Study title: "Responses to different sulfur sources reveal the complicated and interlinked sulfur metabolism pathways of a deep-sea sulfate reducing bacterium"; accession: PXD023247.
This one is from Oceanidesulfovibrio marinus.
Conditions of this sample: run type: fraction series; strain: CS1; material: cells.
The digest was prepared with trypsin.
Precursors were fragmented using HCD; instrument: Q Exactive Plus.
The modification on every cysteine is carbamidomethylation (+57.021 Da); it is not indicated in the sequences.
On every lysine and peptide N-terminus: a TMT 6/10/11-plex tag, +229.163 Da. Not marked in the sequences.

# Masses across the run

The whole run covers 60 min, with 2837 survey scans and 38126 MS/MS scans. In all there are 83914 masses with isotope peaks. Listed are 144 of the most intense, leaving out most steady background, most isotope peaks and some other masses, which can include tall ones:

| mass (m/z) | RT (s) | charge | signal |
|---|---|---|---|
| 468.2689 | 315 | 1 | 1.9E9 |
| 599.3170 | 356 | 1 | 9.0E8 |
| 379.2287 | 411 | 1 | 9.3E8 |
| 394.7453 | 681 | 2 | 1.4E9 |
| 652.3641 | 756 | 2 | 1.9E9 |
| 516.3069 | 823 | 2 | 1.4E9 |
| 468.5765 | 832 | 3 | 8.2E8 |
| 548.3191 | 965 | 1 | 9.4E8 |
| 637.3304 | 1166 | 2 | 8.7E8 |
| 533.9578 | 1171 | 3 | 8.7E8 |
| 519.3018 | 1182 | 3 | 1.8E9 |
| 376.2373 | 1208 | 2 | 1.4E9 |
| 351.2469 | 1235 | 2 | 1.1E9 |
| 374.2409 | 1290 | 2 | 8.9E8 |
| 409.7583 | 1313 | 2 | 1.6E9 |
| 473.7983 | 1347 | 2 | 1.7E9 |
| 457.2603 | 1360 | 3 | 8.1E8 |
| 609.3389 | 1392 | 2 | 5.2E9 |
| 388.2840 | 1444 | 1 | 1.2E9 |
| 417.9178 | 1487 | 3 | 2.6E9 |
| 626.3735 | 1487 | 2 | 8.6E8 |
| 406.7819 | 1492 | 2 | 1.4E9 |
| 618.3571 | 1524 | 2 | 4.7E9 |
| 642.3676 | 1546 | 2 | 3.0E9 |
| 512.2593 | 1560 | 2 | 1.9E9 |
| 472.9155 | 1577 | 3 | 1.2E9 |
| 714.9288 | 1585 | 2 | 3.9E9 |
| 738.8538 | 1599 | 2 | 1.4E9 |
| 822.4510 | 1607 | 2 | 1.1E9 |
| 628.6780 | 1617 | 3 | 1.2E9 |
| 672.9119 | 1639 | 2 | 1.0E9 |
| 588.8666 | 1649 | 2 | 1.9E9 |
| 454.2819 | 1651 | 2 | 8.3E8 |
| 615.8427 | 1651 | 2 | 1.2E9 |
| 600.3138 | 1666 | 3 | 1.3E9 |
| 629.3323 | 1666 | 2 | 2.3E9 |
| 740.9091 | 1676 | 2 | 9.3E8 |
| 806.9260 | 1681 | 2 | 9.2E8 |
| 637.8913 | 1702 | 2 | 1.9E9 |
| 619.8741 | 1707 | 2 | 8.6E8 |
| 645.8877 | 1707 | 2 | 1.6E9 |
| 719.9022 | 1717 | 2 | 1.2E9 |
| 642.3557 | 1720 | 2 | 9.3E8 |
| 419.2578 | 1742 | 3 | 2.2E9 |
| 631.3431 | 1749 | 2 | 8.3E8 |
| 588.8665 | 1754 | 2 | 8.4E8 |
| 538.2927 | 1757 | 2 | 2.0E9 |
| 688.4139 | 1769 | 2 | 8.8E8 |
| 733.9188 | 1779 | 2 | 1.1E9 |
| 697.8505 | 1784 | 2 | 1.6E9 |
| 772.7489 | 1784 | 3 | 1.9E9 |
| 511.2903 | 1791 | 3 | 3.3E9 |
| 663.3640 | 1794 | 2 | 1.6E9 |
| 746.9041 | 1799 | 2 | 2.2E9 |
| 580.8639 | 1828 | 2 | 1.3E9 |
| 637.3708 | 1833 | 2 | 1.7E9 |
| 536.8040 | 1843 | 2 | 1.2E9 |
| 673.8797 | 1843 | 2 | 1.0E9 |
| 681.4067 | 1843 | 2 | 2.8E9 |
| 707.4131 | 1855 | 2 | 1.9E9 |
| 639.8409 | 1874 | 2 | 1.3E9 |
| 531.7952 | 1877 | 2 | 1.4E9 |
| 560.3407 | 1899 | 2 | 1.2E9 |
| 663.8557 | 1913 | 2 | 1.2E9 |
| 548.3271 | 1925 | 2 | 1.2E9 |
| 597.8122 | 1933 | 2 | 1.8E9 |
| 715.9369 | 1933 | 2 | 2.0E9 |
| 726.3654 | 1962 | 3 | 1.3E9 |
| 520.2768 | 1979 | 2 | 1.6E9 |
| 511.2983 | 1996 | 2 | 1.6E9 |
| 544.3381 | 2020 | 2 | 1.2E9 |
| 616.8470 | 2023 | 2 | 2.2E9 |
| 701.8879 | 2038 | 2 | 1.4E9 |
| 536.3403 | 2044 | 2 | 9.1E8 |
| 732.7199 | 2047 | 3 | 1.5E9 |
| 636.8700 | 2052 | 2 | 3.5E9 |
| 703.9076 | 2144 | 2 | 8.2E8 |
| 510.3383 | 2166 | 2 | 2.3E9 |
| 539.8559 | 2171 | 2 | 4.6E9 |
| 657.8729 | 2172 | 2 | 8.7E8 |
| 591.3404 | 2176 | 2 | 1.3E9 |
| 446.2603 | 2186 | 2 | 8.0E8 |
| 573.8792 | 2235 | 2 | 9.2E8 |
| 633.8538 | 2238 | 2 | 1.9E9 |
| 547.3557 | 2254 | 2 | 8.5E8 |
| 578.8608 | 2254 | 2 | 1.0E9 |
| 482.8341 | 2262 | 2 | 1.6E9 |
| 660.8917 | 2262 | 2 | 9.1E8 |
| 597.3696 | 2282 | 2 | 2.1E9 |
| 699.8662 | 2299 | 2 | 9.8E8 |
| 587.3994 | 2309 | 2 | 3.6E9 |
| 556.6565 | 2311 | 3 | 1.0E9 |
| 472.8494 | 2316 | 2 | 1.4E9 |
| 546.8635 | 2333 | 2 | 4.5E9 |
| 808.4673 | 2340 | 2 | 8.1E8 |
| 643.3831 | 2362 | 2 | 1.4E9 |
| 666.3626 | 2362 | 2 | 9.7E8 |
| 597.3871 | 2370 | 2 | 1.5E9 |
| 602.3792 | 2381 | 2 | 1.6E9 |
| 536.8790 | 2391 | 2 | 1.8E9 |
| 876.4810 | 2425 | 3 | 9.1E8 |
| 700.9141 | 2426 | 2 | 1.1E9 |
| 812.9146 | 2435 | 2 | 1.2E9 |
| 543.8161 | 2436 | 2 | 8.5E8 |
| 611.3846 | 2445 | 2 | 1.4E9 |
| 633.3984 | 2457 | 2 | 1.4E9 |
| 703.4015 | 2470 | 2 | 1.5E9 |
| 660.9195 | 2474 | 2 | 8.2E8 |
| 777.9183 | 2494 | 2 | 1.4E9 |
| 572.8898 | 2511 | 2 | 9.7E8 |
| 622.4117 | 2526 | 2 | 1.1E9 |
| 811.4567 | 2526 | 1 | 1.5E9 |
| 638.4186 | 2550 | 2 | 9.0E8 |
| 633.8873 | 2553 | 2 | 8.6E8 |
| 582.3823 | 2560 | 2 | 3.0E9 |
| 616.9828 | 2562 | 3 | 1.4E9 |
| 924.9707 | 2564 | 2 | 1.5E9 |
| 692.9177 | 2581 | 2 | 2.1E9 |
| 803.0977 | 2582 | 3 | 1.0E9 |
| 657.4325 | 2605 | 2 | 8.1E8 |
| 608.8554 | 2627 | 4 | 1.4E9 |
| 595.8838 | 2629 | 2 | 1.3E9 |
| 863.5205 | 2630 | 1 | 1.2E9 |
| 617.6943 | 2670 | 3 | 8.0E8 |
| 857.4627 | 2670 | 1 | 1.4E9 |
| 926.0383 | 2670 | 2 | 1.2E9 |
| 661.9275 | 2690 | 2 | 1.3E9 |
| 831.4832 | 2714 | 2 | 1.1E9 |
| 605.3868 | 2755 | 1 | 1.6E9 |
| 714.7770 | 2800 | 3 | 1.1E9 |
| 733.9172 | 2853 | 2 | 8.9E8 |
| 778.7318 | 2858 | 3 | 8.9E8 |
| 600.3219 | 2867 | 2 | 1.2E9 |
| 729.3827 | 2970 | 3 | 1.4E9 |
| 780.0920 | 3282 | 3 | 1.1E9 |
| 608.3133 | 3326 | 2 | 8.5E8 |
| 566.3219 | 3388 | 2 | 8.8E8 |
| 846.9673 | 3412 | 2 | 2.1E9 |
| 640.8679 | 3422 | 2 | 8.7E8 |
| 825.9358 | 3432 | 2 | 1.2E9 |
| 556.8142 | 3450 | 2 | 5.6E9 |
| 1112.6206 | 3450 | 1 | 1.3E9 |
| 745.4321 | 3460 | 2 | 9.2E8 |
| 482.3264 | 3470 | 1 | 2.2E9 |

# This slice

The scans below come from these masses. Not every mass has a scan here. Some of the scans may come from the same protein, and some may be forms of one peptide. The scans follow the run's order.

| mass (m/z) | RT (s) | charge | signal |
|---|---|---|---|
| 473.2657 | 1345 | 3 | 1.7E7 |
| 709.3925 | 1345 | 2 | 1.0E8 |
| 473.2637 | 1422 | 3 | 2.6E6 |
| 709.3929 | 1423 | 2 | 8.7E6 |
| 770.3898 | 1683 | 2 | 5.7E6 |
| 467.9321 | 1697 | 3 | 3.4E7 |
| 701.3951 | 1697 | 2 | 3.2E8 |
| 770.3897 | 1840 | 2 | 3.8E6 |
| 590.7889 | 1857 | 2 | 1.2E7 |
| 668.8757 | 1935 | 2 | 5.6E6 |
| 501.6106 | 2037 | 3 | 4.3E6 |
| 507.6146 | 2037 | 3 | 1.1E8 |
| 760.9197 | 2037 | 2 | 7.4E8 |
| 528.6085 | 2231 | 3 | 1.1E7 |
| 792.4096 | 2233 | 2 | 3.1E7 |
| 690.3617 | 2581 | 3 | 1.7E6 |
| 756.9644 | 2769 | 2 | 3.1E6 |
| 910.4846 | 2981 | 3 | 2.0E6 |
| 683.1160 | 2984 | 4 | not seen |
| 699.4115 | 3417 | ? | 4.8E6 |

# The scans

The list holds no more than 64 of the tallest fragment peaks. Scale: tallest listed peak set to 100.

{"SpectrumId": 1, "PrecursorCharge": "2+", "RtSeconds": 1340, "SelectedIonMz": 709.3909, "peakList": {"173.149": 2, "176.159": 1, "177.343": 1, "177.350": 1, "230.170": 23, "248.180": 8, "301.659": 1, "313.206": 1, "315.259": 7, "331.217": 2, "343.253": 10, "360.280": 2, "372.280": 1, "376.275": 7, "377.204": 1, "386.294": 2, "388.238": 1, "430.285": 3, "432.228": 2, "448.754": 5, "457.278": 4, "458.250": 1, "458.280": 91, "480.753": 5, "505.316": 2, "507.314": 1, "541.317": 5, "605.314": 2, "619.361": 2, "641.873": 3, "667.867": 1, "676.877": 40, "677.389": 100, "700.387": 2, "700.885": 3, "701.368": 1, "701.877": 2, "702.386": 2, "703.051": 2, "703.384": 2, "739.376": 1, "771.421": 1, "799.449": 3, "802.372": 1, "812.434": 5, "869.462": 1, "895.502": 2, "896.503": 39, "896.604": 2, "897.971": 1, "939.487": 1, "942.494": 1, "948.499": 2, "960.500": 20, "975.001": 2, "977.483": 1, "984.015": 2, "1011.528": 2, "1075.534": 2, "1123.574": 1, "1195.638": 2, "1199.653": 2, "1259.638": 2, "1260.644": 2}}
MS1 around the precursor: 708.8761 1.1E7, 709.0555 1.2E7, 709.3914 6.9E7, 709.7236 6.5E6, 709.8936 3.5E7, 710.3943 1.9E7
Labelled peaks: y(1) at 376.275 | y(2) at 505.316 | y(3) at 619.361 | y(5)(2+) at 432.228 | y(6) at 960.500 | y(6)(2+) at 480.753 | y(7) at 1075.534 | b(1) at 343.253 | b(2) at 458.280 | y(5)-64 at 799.449 | y(6)-64 at 896.503 | y(6)-18 at 942.494 | y(6)-64(2+) at 448.754 | y(7)-64 at 1011.528 | a(1) at 315.259 | a(2) at 430.285 | precursor-64(2+) at 677.389 | precursor-18(2+) at 700.387 | tag ion at 230.170 | precursor-18(2+) 13C at 700.885
Candidate: IDPPM[Oxidation]NEK 99%
Source protein: (Fe-S)-binding protein (DQK91_17340, A0A6P1ZEM3)

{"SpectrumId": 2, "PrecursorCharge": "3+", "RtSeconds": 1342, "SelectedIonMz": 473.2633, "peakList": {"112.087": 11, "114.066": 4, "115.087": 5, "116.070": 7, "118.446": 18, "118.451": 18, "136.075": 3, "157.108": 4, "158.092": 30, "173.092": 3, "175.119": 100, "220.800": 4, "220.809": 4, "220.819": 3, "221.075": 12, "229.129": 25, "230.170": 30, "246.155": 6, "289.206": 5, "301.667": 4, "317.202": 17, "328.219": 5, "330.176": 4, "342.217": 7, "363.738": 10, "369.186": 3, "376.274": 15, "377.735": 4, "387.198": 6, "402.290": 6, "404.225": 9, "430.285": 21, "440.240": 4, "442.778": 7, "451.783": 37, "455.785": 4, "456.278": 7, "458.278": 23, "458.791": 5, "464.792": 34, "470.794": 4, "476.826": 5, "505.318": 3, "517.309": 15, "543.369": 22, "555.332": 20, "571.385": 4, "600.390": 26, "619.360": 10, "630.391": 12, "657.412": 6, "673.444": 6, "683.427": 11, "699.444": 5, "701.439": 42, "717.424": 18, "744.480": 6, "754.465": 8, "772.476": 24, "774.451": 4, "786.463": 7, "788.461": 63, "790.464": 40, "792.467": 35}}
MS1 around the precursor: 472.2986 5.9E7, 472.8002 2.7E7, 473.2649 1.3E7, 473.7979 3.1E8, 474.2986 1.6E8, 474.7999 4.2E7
The same neutral mass as scan 1, in a different charge state and at about the same time. The peaks in common include scan 1's b(2), y(1), y(2) and y(3).
Labelled peaks: y(1) at 376.274 | y(2) at 505.318 | y(3) at 619.360 | b(2) at 458.278 | b(3) at 555.332 | y(3)-17(2+) at 301.667 | a(2) at 430.285 | tag ion at 230.170
Candidate: IDPPM[Oxidation]NEK 90%
Source protein: (Fe-S)-binding protein (DQK91_17340, A0A6P1ZEM3)
Likely interfering peptide: SILGTAR (2+), giving y(1) at 175.119 | y(2) at 246.155 | y(4) at 404.225 | y(5) at 517.309 | b(3) at 543.369 | b(4) at 600.390 | y(6) at 630.391 | b(5) at 701.439 | b(6) at 772.476

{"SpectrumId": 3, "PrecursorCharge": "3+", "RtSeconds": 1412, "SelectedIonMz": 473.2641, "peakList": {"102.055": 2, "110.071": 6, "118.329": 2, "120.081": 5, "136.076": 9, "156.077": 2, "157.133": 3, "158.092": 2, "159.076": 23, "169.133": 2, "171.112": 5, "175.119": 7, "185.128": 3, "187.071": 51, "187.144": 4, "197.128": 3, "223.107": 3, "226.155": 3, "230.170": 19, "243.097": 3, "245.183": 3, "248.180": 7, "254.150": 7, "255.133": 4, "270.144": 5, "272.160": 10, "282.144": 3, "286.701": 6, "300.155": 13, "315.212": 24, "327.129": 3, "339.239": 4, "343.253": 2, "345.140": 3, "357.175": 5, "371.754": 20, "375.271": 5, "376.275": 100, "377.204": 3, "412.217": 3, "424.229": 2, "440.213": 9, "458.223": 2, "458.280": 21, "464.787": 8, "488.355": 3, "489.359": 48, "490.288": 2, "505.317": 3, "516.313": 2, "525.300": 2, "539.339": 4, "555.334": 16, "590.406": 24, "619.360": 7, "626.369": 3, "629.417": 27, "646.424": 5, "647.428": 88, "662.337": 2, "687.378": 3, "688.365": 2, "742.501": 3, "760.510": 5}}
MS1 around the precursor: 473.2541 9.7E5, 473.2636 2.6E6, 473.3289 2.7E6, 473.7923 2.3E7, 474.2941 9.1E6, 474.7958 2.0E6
The same precursor as scan 2. Shared peaks include that scan's b(2), b(3), y(1), y(2) and y(3).
Labelled peaks: y(1) at 376.275 | y(2) at 505.317 | y(3) at 619.360 | b(1) at 343.253 | b(2) at 458.280 | b(3) at 555.334 | E immonium at 102.055 | tag ion at 230.170
Candidate: IDPPM[Oxidation]NEK 99%
Source protein: (Fe-S)-binding protein (DQK91_17340, A0A6P1ZEM3)

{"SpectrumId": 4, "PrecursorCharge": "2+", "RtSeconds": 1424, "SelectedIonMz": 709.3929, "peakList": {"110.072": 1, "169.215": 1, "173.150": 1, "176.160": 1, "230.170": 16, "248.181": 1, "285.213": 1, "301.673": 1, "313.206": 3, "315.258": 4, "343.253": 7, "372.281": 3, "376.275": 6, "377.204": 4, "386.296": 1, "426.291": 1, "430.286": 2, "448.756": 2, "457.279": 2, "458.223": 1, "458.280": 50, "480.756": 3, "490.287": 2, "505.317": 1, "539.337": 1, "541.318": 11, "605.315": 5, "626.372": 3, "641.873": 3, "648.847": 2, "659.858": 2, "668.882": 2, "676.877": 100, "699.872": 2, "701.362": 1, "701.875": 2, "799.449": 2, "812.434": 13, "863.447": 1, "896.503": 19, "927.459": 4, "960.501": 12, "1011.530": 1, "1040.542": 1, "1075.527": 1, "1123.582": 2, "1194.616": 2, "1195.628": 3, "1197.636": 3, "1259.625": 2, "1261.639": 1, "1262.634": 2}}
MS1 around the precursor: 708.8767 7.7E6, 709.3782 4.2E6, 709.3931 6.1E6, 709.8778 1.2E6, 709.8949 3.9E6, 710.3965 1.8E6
The same neutral mass as scan 3, at another charge and at about the same time. Shared peaks include that scan's b(1), b(2), y(1) and y(2).
Labelled peaks: y(1) at 376.275 | y(2) at 505.317 | y(5) at 863.447 | y(6) at 960.501 | y(6)(2+) at 480.756 | y(7) at 1075.527 | b(1) at 343.253 | b(2) at 458.280 | y(5)-64 at 799.449 | y(6)-64 at 896.503 | y(6)-64(2+) at 448.756 | y(7)-64 at 1011.530 | a(1) at 315.258 | a(2) at 430.286 | tag ion at 230.170
Candidate: IDPPM[Oxidation]NEK 99%
Source protein: (Fe-S)-binding protein (DQK91_17340, A0A6P1ZEM3)

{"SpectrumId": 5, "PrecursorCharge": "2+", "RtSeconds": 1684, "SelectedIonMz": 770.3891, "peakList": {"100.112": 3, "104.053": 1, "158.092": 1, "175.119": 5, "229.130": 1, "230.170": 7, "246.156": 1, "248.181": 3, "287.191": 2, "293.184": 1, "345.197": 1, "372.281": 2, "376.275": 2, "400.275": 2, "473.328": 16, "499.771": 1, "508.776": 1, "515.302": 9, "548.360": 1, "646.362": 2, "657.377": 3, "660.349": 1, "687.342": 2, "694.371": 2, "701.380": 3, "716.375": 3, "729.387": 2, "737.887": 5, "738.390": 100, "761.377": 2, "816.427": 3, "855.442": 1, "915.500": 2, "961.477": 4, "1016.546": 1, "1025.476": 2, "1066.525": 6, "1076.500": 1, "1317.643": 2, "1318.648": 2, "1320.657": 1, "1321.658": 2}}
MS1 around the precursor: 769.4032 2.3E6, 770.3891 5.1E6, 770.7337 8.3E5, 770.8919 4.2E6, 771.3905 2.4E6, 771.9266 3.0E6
Labelled peaks: y(1) at 175.119 | y(2) at 246.156 | y(9) at 1025.476 | b(1) at 287.191 | b(2) at 400.275 | b(3) at 515.302 | b(6) at 816.427 | b(7) at 915.500 | b(8) at 1016.546 | y(1)-17 at 158.092 | y(2)-17 at 229.130 | y(6)-64 at 660.349 | y(9)-64 at 961.477 | y(10)-64 at 1076.500 | a(2) at 372.281 | precursor-64(2+) at 738.390 | precursor-18(2+) at 761.377 | M immonium at 104.053 | tag ion at 230.170
Candidate: GIDTAEVTM[Oxidation]MAR 60%; else GIDTAEVTMM[Oxidation]AR 40%
Source protein: (Fe-S)-binding protein (DQK91_17340, A0A6P1ZEM3)

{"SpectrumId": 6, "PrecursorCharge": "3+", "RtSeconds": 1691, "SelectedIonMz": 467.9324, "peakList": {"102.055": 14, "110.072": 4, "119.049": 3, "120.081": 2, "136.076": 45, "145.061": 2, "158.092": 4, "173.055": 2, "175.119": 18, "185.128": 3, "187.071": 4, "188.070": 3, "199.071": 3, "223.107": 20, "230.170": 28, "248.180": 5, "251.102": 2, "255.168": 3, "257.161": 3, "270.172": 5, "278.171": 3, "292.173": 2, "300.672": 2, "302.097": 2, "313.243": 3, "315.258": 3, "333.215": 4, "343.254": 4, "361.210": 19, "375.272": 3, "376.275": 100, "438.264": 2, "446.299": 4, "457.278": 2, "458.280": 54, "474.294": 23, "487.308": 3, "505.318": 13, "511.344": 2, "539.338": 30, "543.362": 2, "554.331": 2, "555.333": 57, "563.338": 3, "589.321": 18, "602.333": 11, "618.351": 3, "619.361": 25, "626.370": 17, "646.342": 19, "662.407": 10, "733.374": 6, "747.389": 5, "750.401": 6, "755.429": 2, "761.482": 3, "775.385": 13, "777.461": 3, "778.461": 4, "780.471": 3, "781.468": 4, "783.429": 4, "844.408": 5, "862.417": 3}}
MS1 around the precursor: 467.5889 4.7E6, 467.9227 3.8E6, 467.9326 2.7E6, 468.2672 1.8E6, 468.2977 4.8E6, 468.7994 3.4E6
Compared with scan 1, this peptide measures about 15.99 Da lighter. Recurring here: scan 1's b(1), b(2), y(1), y(2) and y(3).
Labelled peaks: y(1) at 376.275 | y(2) at 505.318 | y(3) at 619.361 | y(4) at 750.401 | b(1) at 343.254 | b(2) at 458.280 | b(3) at 555.333 | b(5) at 783.429 | y(2)-18 at 487.308 | y(3)-17 at 602.333 | y(4)-17 at 733.374 | a(1) at 315.258 | a(5) at 755.429 | E immonium at 102.055 | tag ion at 230.170
Candidate: IDPPMNEK 99%
Source protein: (Fe-S)-binding protein (DQK91_17340, A0A6P1ZEM3)

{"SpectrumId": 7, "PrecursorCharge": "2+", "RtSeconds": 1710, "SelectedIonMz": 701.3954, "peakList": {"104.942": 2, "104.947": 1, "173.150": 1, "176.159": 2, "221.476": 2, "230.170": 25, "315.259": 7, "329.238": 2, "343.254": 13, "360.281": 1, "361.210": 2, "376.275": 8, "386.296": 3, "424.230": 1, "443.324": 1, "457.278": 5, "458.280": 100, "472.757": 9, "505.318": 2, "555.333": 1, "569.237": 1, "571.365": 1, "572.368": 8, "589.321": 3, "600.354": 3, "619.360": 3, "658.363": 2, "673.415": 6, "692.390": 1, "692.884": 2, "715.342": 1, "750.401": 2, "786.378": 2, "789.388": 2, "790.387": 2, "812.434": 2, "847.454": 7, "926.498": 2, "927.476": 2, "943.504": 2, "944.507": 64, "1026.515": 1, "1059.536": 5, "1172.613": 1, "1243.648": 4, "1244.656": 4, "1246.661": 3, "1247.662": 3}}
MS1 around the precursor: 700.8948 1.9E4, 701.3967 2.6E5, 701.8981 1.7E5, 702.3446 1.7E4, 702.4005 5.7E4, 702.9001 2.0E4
Same neutral mass as scan 6, in a different charge state and at about the same time. Recurring here: scan 6's b(1), b(2), b(3), y(1), y(2), y(3) and y(4).
Labelled peaks: y(1) at 376.275 | y(2) at 505.318 | y(3) at 619.360 | y(4) at 750.401 | y(5) at 847.454 | y(5)(2+) at 424.230 | y(6) at 944.507 | y(6)(2+) at 472.757 | y(7) at 1059.536 | b(1) at 343.254 | b(2) at 458.280 | b(3) at 555.333 | b(7) at 1026.515 | y(6)-18 at 926.498 | y(6)-17 at 927.476 | a(1) at 315.259 | precursor-18(2+) at 692.390 | precursor-17(2+) at 692.884 | internal PPMNE at 569.237 | tag ion at 230.170
Candidate: IDPPMNEK 99%
Source protein: (Fe-S)-binding protein (DQK91_17340, A0A6P1ZEM3)

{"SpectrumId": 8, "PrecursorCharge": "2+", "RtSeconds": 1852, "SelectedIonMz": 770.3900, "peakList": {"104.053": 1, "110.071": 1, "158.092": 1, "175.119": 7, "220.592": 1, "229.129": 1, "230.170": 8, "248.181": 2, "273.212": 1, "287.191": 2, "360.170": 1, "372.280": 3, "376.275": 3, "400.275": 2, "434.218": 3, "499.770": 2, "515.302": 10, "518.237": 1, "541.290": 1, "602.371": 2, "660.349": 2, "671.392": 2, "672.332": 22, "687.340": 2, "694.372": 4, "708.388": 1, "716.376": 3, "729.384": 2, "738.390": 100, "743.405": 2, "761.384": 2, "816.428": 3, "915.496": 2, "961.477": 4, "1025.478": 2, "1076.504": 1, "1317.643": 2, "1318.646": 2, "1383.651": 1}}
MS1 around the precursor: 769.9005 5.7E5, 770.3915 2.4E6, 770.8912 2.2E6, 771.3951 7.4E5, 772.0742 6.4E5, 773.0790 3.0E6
Labelled peaks: y(1) at 175.119 | y(9) at 1025.478 | b(1) at 287.191 | b(2) at 400.275 | b(3) at 515.302 | b(6) at 816.428 | b(7) at 915.496 | y(1)-17 at 158.092 | y(2)-17 at 229.129 | y(3)-17 at 360.170 | y(6)-64 at 660.349 | y(9)-64 at 961.477 | y(10)-64 at 1076.504 | a(2) at 372.280 | precursor-64(2+) at 738.390 | precursor-18(2+) at 761.384 | M immonium at 104.053 | tag ion at 230.170
Candidate: GIDTAEVTM[Oxidation]MAR 90%; else GIDTAEVTMM[Oxidation]AR 10%
Source protein: (Fe-S)-binding protein (DQK91_17340, A0A6P1ZEM3)

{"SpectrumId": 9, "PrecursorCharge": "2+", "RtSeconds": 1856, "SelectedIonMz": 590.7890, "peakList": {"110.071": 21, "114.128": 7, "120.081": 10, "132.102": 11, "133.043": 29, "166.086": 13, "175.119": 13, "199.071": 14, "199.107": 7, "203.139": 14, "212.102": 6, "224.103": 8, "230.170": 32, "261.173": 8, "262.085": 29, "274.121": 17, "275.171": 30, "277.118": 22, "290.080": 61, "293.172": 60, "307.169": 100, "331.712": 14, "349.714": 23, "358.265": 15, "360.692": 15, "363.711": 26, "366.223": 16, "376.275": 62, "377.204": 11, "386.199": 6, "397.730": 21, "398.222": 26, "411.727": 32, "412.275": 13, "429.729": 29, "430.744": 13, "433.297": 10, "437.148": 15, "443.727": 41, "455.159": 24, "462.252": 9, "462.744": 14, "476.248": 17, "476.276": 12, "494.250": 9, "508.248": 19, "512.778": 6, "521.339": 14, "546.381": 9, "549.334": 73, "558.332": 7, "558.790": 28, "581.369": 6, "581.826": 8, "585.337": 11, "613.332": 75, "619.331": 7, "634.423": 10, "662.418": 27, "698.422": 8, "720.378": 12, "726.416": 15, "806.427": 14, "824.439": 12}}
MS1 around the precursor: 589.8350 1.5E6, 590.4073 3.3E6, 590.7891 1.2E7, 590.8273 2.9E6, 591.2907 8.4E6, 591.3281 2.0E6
Labelled peaks: y(1) at 166.086 | y(3) at 455.159 | b(1) at 377.204 | b(2) at 476.276 | b(3) at 613.332 | b(4) at 726.416 | b(4)(2+) at 363.711 | b(5)(2+) at 443.727 | b(6)(2+) at 508.248 | y(2)-18 at 277.118 | y(3)-18 at 437.148 | b(2)-64 at 412.275 | b(3)-64 at 549.334 | b(4)-64 at 662.418 | a(3) at 585.337 | a(4) at 698.422 | precursor-64(2+) at 558.790 | H immonium at 110.071 | F immonium at 120.081 | C(cam) immonium at 133.043 | tag ion at 230.170
Candidate: M[Oxidation]VHICEF 98%
Source protein: (Fe-S)-binding protein (DQK91_17340, A0A6P1ZEM3)

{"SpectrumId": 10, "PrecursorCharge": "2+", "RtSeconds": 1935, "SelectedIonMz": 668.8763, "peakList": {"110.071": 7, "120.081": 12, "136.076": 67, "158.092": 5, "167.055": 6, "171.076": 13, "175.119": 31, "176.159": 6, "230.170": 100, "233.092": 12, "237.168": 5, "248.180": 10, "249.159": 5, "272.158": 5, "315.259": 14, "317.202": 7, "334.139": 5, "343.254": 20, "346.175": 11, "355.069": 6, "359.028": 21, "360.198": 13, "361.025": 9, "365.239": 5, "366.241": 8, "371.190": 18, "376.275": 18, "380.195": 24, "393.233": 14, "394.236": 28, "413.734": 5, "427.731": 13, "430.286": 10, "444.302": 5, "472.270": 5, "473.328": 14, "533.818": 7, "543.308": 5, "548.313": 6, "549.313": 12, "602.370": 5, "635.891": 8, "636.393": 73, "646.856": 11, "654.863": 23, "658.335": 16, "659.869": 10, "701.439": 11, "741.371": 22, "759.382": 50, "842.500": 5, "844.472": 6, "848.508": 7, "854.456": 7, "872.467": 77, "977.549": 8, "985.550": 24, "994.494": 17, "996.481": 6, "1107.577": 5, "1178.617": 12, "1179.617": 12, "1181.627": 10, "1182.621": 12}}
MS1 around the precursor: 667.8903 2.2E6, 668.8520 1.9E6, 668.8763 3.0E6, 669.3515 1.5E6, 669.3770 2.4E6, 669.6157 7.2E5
Labelled peaks: y(1) at 175.119 | y(3) at 360.198 | y(9) at 994.494 | b(1) at 343.254 | b(2) at 444.302 | b(4) at 602.370 | b(5) at 701.439 | b(6) at 848.508 | b(7) at 977.549 | y(1)-17 at 158.092 | a(1) at 315.259 | a(3) at 473.328 | precursor-18(2+) at 659.869 | F immonium at 120.081 | tag ion at 230.170
Candidate: ITGTVFENAR 90%
Source protein: (Fe-S)-binding protein (DQK91_17340, A0A6P1ZEM3)

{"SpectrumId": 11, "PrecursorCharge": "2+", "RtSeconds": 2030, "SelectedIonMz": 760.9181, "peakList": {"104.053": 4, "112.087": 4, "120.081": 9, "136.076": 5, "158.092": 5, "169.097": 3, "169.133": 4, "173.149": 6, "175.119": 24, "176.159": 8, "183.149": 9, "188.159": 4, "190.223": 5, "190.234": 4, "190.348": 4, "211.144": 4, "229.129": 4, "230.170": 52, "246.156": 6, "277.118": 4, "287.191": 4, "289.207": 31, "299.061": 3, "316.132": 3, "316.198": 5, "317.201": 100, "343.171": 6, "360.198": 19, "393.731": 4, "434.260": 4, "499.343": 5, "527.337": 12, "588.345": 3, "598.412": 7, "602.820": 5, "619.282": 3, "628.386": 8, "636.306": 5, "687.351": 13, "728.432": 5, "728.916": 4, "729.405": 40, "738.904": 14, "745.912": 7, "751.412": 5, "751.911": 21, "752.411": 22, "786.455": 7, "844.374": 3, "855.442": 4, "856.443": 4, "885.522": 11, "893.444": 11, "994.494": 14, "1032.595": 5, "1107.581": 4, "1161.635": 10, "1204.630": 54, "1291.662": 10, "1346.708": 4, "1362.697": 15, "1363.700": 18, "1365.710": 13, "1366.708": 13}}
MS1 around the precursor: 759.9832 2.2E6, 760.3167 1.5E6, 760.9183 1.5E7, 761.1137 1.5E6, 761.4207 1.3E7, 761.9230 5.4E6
Against scan 10, the neutral mass is about 184.08 Da heavier. The peaks in common include scan 10's y(1), y(3) and y(9). Shifted by that mass: scan 10's b(1) to 527.337 (b(3) here), b(2) to 628.386 (b(4) here), b(4) to 786.455 (b(6) here), b(5) to 885.522 (b(7) here), b(6) to 1032.595 (b(8) here).
Labelled peaks: y(1) at 175.119 | y(2) at 246.156 | y(3) at 360.198 | y(5) at 636.306 | y(8) at 893.444 | y(9) at 994.494 | y(10) at 1107.581 | y(11) at 1204.630 | y(11)(2+) at 602.820 | b(1) at 317.201 | b(3) at 527.337 | b(4) at 628.386 | b(6) at 786.455 | b(7) at 885.522 | b(8) at 1032.595 | b(9) at 1161.635 | b(11) at 1346.708 | y(1)-17 at 158.092 | y(2)-17 at 229.129 | y(3)-17 at 343.171 | y(5)-17 at 619.282 | a(1) at 289.207 | a(3) at 499.343 | precursor-18(2+) at 751.911 | internal PI-28 at 183.149 | internal PI at 211.144 | internal FE at 277.118 | R-17 immonium at 112.087 | F immonium at 120.081 | tag ion at 230.170 | precursor-18(2+) 13C at 752.411
Candidate: SPITGTVFENAR 99%
Source protein: (Fe-S)-binding protein (DQK91_17340, A0A6P1ZEM3)

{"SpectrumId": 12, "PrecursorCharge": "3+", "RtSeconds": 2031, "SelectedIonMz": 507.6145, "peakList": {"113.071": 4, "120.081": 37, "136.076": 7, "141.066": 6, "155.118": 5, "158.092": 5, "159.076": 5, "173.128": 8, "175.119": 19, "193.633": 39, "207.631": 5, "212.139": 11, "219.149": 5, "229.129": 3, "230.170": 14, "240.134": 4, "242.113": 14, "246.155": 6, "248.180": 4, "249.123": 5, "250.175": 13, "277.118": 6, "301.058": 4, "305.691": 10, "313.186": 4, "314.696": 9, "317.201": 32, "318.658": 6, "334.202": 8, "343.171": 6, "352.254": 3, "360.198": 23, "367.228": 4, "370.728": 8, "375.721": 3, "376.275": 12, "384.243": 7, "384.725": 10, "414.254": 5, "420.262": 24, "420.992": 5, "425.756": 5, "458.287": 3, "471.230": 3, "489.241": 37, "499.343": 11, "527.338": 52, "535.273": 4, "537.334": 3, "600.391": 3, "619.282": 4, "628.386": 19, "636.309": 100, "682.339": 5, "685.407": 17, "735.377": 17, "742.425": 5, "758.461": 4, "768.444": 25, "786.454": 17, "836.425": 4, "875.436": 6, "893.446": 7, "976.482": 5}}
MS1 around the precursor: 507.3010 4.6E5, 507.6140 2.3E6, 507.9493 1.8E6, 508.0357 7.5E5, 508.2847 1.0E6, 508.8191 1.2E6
Same neutral mass as scan 11, in a different charge state and at about the same time. Shared peaks include that scan's b(3), b(4), b(6), y(1), y(2), y(3), y(5) and y(8).
Labelled peaks: y(1) at 175.119 | y(2) at 246.155 | y(3) at 360.198 | y(4) at 489.241 | y(5) at 636.309 | y(5)(2+) at 318.658 | y(6) at 735.377 | y(7) at 836.425 | y(8) at 893.446 | b(1) at 317.201 | b(2) at 414.254 | b(3) at 527.338 | b(4) at 628.386 | b(5) at 685.407 | b(6) at 786.454 | y(1)-17 at 158.092 | y(2)-17 at 229.129 | y(3)-17 at 343.171 | y(4)-18 at 471.230 | y(5)-17 at 619.282 | y(8)-18 at 875.436 | y(9)-18 at 976.482 | b(6)-18 at 768.444 | a(3) at 499.343 | a(4) at 600.391 | a(6) at 758.461 | internal TG-18 at 141.066 | internal TG at 159.076 | internal FE-28 at 249.123 | internal FE at 277.118 | F immonium at 120.081 | tag ion at 230.170
Candidate: SPITGTVFENAR 99%
Source protein: (Fe-S)-binding protein (DQK91_17340, A0A6P1ZEM3)

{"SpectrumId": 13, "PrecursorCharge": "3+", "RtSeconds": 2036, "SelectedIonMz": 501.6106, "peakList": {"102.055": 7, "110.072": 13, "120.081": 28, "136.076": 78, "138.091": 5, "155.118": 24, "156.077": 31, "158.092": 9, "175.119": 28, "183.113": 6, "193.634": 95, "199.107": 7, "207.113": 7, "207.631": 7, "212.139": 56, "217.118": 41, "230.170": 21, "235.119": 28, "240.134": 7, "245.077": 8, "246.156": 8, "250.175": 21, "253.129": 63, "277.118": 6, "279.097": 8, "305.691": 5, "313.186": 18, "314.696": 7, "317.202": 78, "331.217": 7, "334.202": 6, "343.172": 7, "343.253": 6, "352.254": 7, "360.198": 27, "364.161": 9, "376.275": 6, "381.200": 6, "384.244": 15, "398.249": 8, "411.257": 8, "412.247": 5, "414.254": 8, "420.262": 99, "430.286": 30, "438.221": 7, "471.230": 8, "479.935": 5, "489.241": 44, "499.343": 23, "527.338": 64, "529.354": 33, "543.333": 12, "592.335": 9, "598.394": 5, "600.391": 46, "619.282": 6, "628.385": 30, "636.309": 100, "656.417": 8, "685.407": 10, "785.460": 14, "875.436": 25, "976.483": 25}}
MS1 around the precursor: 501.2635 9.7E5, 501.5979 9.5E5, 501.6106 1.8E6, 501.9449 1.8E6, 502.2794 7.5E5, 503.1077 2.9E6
Against scan 11, the neutral mass is about 18.01 Da lighter. The peaks in common include scan 11's b(1), b(3), b(4), y(1), y(2), y(3) and y(5). Moved by the same mass: that scan's y(8) to 875.436, y(9) to 976.483.
Labelled peaks: y(1) at 175.119 | y(2) at 246.156 | y(3) at 360.198 | y(4) at 489.241 | y(5) at 636.309 | y(8) at 875.436 | y(8)(2+) at 438.221 | y(9) at 976.483 | b(1) at 317.202 | b(2) at 414.254 | b(3) at 527.338 | b(4) at 628.385 | b(5) at 685.407 | y(1)-17 at 158.092 | y(3)-17 at 343.172 | y(4)-18 at 471.230 | y(5)-17 at 619.282 | a(3) at 499.343 | a(4) at 600.391 | internal GT[Dehydrated]V at 240.134 | E immonium at 102.055 | F immonium at 120.081 | tag ion at 230.170
Candidate: SPITGT[Dehydrated]VFENAR 85%
Source protein: (Fe-S)-binding protein (DQK91_17340, A0A6P1ZEM3)

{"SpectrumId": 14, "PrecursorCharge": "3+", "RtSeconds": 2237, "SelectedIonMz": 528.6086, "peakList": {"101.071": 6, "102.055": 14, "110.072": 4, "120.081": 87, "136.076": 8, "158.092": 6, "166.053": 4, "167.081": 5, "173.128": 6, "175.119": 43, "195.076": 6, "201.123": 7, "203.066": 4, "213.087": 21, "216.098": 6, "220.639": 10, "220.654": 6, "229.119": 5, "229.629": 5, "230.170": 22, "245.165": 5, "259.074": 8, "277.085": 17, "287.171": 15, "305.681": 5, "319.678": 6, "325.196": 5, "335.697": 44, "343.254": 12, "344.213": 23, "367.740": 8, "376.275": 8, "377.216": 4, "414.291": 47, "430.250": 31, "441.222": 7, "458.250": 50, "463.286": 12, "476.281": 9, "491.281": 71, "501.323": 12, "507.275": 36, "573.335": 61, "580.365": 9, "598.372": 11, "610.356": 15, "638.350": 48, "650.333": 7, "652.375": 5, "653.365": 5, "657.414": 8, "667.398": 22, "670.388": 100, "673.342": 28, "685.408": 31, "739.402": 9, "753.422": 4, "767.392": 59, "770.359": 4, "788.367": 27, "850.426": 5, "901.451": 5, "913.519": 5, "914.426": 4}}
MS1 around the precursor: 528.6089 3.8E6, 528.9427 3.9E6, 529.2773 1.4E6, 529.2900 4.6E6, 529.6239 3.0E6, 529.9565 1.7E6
Labelled peaks: y(1) at 175.119 | y(4) at 476.281 | y(5) at 573.335 | y(5)(2+) at 287.171 | y(6) at 670.388 | y(6)(2+) at 335.697 | b(1) at 344.213 | b(2) at 491.281 | b(3) at 638.350 | b(4) at 767.392 | b(5) at 914.426 | y(1)-17 at 158.092 | y(6)-18 at 652.375 | y(6)-17 at 653.365 | y(7)-64 at 753.422 | b(5)-64 at 850.426 | a(2) at 463.286 | a(3) at 610.356 | a(4) at 739.402 | precursor-64(3+) at 507.275 | internal EM[Oxidation]-18 at 259.074 | internal EM[Oxidation] at 277.085 | E immonium at 102.055 | F immonium at 120.081 | tag ion at 230.170
Candidate: NFFEM[Oxidation]PPSTIR 99%
Source protein: (Fe-S)-binding protein (DQK91_17340, A0A6P1ZEM3)

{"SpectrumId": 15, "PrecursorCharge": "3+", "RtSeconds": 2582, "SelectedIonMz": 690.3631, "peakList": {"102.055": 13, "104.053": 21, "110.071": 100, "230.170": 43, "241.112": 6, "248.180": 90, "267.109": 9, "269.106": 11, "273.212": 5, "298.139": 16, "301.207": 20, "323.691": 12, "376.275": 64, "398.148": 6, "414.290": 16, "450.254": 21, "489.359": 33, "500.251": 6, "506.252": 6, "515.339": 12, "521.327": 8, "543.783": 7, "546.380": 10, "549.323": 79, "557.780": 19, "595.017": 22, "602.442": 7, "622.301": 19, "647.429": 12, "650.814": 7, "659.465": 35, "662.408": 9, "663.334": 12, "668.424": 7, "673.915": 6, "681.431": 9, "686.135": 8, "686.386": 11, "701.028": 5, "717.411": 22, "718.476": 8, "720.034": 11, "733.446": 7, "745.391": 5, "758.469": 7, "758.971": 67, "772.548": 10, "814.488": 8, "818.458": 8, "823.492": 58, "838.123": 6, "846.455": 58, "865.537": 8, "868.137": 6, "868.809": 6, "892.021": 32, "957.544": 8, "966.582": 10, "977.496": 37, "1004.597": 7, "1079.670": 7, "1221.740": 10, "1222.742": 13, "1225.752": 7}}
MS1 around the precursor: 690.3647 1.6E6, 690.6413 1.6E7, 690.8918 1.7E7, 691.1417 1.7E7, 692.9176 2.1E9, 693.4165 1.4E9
Labelled peaks: y(1) at 376.275 | b(6)(2+) at 500.251 | b(9)-18(2+) at 650.814 | E immonium at 102.055 | M immonium at 104.053 | H immonium at 110.071 | tag ion at 230.170
Candidate: MVHICEFTADLM[Oxidation]K 50%; else M[Oxidation]VHICEFTADLMK 5%
Source protein: (Fe-S)-binding protein (DQK91_17340, A0A6P1ZEM3), if the peptide is right
Likely interfering peptide: ALTFATGIK (2+), giving b(2) at 414.290 | y(2) at 489.359 | b(3) at 515.339 | y(3) at 546.380 | y(4) at 647.429 | b(4) at 662.408 | b(5) at 733.446 | y(6) at 865.537 | y(7) at 966.582 | b(8) at 1004.597 | y(8) at 1079.670

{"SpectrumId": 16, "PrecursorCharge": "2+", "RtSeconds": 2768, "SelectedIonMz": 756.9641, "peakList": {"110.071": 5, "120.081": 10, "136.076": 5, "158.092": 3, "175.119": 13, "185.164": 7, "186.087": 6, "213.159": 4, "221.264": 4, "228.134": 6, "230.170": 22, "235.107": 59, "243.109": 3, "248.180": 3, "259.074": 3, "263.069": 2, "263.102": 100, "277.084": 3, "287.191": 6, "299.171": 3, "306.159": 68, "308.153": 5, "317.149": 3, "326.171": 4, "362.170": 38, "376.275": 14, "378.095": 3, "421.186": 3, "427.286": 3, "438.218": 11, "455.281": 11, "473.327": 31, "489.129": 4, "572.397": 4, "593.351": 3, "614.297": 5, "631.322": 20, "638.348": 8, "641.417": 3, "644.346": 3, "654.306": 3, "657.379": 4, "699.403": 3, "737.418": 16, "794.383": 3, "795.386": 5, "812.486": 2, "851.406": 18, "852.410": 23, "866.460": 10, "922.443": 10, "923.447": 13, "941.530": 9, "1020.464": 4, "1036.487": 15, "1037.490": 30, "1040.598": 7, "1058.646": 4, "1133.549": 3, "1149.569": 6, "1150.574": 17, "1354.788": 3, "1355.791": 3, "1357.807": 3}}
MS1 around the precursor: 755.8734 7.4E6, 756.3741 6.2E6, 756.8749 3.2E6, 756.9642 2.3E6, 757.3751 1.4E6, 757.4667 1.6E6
Labelled peaks: y(1) at 376.275 | y(2) at 473.327 | y(3) at 572.397 | y(7) at 1058.646 | b(1) at 287.191 | b(3) at 455.281 | b(5) at 699.403 | b(6) at 812.486 | b(7) at 941.530 | b(8) at 1040.598 | a(3) at 427.286 | F immonium at 120.081 | tag ion at 230.170
Candidate: GPAPFLEVPK 85%
Source protein: (Fe-S)-binding protein (DQK91_17340, A0A6P1ZEM3)

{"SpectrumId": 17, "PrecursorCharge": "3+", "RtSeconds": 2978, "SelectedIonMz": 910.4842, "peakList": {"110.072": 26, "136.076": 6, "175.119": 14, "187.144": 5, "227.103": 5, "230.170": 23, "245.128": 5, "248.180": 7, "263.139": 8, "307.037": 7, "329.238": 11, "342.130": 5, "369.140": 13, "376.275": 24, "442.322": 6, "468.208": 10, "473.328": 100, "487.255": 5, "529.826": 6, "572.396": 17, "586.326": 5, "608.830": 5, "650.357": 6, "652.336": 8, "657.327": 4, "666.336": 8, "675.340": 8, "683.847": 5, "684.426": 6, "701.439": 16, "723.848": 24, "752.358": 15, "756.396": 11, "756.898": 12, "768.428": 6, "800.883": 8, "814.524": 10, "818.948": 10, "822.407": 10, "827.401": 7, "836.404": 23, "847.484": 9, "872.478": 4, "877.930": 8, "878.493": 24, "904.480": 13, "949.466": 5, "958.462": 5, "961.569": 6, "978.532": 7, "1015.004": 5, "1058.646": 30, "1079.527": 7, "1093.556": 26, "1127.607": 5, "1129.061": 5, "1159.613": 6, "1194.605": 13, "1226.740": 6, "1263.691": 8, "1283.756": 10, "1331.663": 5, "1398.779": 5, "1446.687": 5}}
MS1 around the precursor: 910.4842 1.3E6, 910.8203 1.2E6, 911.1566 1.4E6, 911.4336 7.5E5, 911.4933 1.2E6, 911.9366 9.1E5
Relative to scan 16, the neutral mass is about 1216.52 Da heavier. Shared peaks include scan 16's y(1), y(2), y(3) and y(7).
Labelled peaks: y(1) at 376.275 | y(2) at 473.328 | y(3) at 572.396 | y(4) at 701.439 | y(5) at 814.524 | y(7) at 1058.646 | y(7)(2+) at 529.826 | y(9) at 1226.740 | y(10) at 1283.756 | y(11) at 1398.779 | y(12)(2+) at 768.428 | y(13)(2+) at 818.948 | b(1) at 329.238 | b(2) at 442.322 | b(4) at 684.426 | b(5) at 847.484 | b(6) at 978.532 | b(7) at 1093.556 | b(8) at 1194.605 | b(9) at 1331.663 | b(9)(2+) at 666.336 | b(10) at 1446.687 | b(10)(2+) at 723.848 | b(11)(2+) at 752.358 | b(12)(2+) at 800.883 | b(13)(2+) at 836.404 | b(15)(2+) at 958.462 | b(16)(2+) at 1015.004 | b(17)(2+) at 1079.527 | b(18)(2+) at 1129.061 | b(9)-18(2+) at 657.327 | b(13)-18(2+) at 827.401 | b(15)-18(2+) at 949.466 | precursor-18(3+) at 904.480 | internal PF at 245.128 | internal PFLE at 487.255 | internal PFLEV at 586.326 | H immonium at 110.072 | Y immonium at 136.076 | tag ion at 230.170
Candidate: VINQYMDTHN[Deamidated]GPAPFLEVPK 99%
Source protein: (Fe-S)-binding protein (DQK91_17340, A0A6P1ZEM3)

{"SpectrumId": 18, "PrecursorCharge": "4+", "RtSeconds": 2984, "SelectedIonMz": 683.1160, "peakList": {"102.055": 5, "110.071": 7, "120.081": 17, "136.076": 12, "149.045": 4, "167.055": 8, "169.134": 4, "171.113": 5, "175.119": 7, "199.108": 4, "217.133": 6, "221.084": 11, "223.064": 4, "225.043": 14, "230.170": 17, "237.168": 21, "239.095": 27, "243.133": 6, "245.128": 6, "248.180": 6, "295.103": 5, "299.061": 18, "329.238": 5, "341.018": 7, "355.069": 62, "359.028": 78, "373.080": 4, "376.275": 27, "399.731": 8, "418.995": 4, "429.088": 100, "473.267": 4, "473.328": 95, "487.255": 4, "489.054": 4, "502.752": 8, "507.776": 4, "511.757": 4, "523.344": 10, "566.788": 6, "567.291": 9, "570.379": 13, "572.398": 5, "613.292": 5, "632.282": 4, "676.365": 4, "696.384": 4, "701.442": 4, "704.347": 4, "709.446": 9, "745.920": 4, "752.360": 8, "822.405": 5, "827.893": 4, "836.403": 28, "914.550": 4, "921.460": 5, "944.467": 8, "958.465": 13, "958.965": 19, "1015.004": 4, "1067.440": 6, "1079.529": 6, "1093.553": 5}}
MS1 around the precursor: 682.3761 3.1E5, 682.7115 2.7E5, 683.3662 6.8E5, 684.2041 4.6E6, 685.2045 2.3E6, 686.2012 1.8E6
Same neutral mass as scan 17, in a different charge state and at about the same time. Shared peaks include scan 17's b(13)(2+), b(15)(2+), b(16)(2+), b(17)(2+), y(1), y(2), y(3) and y(4).
Labelled peaks: y(1) at 376.275 | y(2) at 473.328 | y(2)(2+) at 237.168 | y(3) at 572.398 | y(4) at 701.442 | b(1) at 329.238 | b(7) at 1093.553 | b(11)(2+) at 752.360 | b(13)(2+) at 836.403 | b(15)(2+) at 958.465 | b(16)(2+) at 1015.004 | b(17)(2+) at 1079.529 | b(13)-17(2+) at 827.893 | internal PFLE at 487.255 | E immonium at 102.055 | H immonium at 110.071 | F immonium at 120.081 | Y immonium at 136.076 | tag ion at 230.170 | b(15)(2+) 13C at 958.965
Candidate: VINQYMDTHN[Deamidated]GPAPFLEVPK 80%
Source protein: (Fe-S)-binding protein (DQK91_17340, A0A6P1ZEM3), if the peptide is right

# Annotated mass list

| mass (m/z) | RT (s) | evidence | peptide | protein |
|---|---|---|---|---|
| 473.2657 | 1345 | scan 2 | IDPPM[Oxidation]NEK | (Fe-S)-binding protein (A0A6P1ZEM3) |
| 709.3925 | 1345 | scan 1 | IDPPM[Oxidation]NEK | (Fe-S)-binding protein (A0A6P1ZEM3) |
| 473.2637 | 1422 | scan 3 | IDPPM[Oxidation]NEK | (Fe-S)-binding protein (A0A6P1ZEM3) |
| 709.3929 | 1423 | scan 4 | IDPPM[Oxidation]NEK | (Fe-S)-binding protein (A0A6P1ZEM3) |
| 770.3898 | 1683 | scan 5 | GIDTAEVTM[Oxidation]MAR (site uncertain) | (Fe-S)-binding protein (A0A6P1ZEM3) |
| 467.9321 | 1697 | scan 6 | IDPPMNEK | (Fe-S)-binding protein (A0A6P1ZEM3) |
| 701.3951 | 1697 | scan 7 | IDPPMNEK | (Fe-S)-binding protein (A0A6P1ZEM3) |
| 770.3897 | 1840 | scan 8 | GIDTAEVTM[Oxidation]MAR (site uncertain) | (Fe-S)-binding protein (A0A6P1ZEM3) |
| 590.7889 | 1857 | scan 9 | M[Oxidation]VHICEF | (Fe-S)-binding protein (A0A6P1ZEM3) |
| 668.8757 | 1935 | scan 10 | ITGTVFENAR | (Fe-S)-binding protein (A0A6P1ZEM3) |
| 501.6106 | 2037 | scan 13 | SPITGT[Dehydrated]VFENAR | (Fe-S)-binding protein (A0A6P1ZEM3) |
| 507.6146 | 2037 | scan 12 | SPITGTVFENAR | (Fe-S)-binding protein (A0A6P1ZEM3) |
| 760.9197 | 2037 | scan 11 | SPITGTVFENAR | (Fe-S)-binding protein (A0A6P1ZEM3) |
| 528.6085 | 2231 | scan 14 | NFFEM[Oxidation]PPSTIR | (Fe-S)-binding protein (A0A6P1ZEM3) |
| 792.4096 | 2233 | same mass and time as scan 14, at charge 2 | NFFEM[Oxidation]PPSTIR | (Fe-S)-binding protein (A0A6P1ZEM3) |
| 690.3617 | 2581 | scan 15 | MVHICEFTADLM[Oxidation]K (uncertain) | (Fe-S)-binding protein (A0A6P1ZEM3), if the peptide is right |
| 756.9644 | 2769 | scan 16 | GPAPFLEVPK | (Fe-S)-binding protein (A0A6P1ZEM3) |
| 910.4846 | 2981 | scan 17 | VINQYMDTHN[Deamidated]GPAPFLEVPK | (Fe-S)-binding protein (A0A6P1ZEM3) |
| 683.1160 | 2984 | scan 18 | VINQYMDTHN[Deamidated]GPAPFLEVPK (uncertain) | (Fe-S)-binding protein (A0A6P1ZEM3), if the peptide is right |
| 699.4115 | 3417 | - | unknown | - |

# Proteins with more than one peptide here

- Scans 1, 2, 3, 4, 5, 6, 7, 8, 9, 10, 11, 12, 13, 14, 16 and 17: 8 peptides of (Fe-S)-binding protein (DQK91_17340, A0A6P1ZEM3). These scans cover residues 174-185, 238-245, 332-363, 367-373 and 423-433 of its 535 residues. Scans 15 and 18 may belong here too.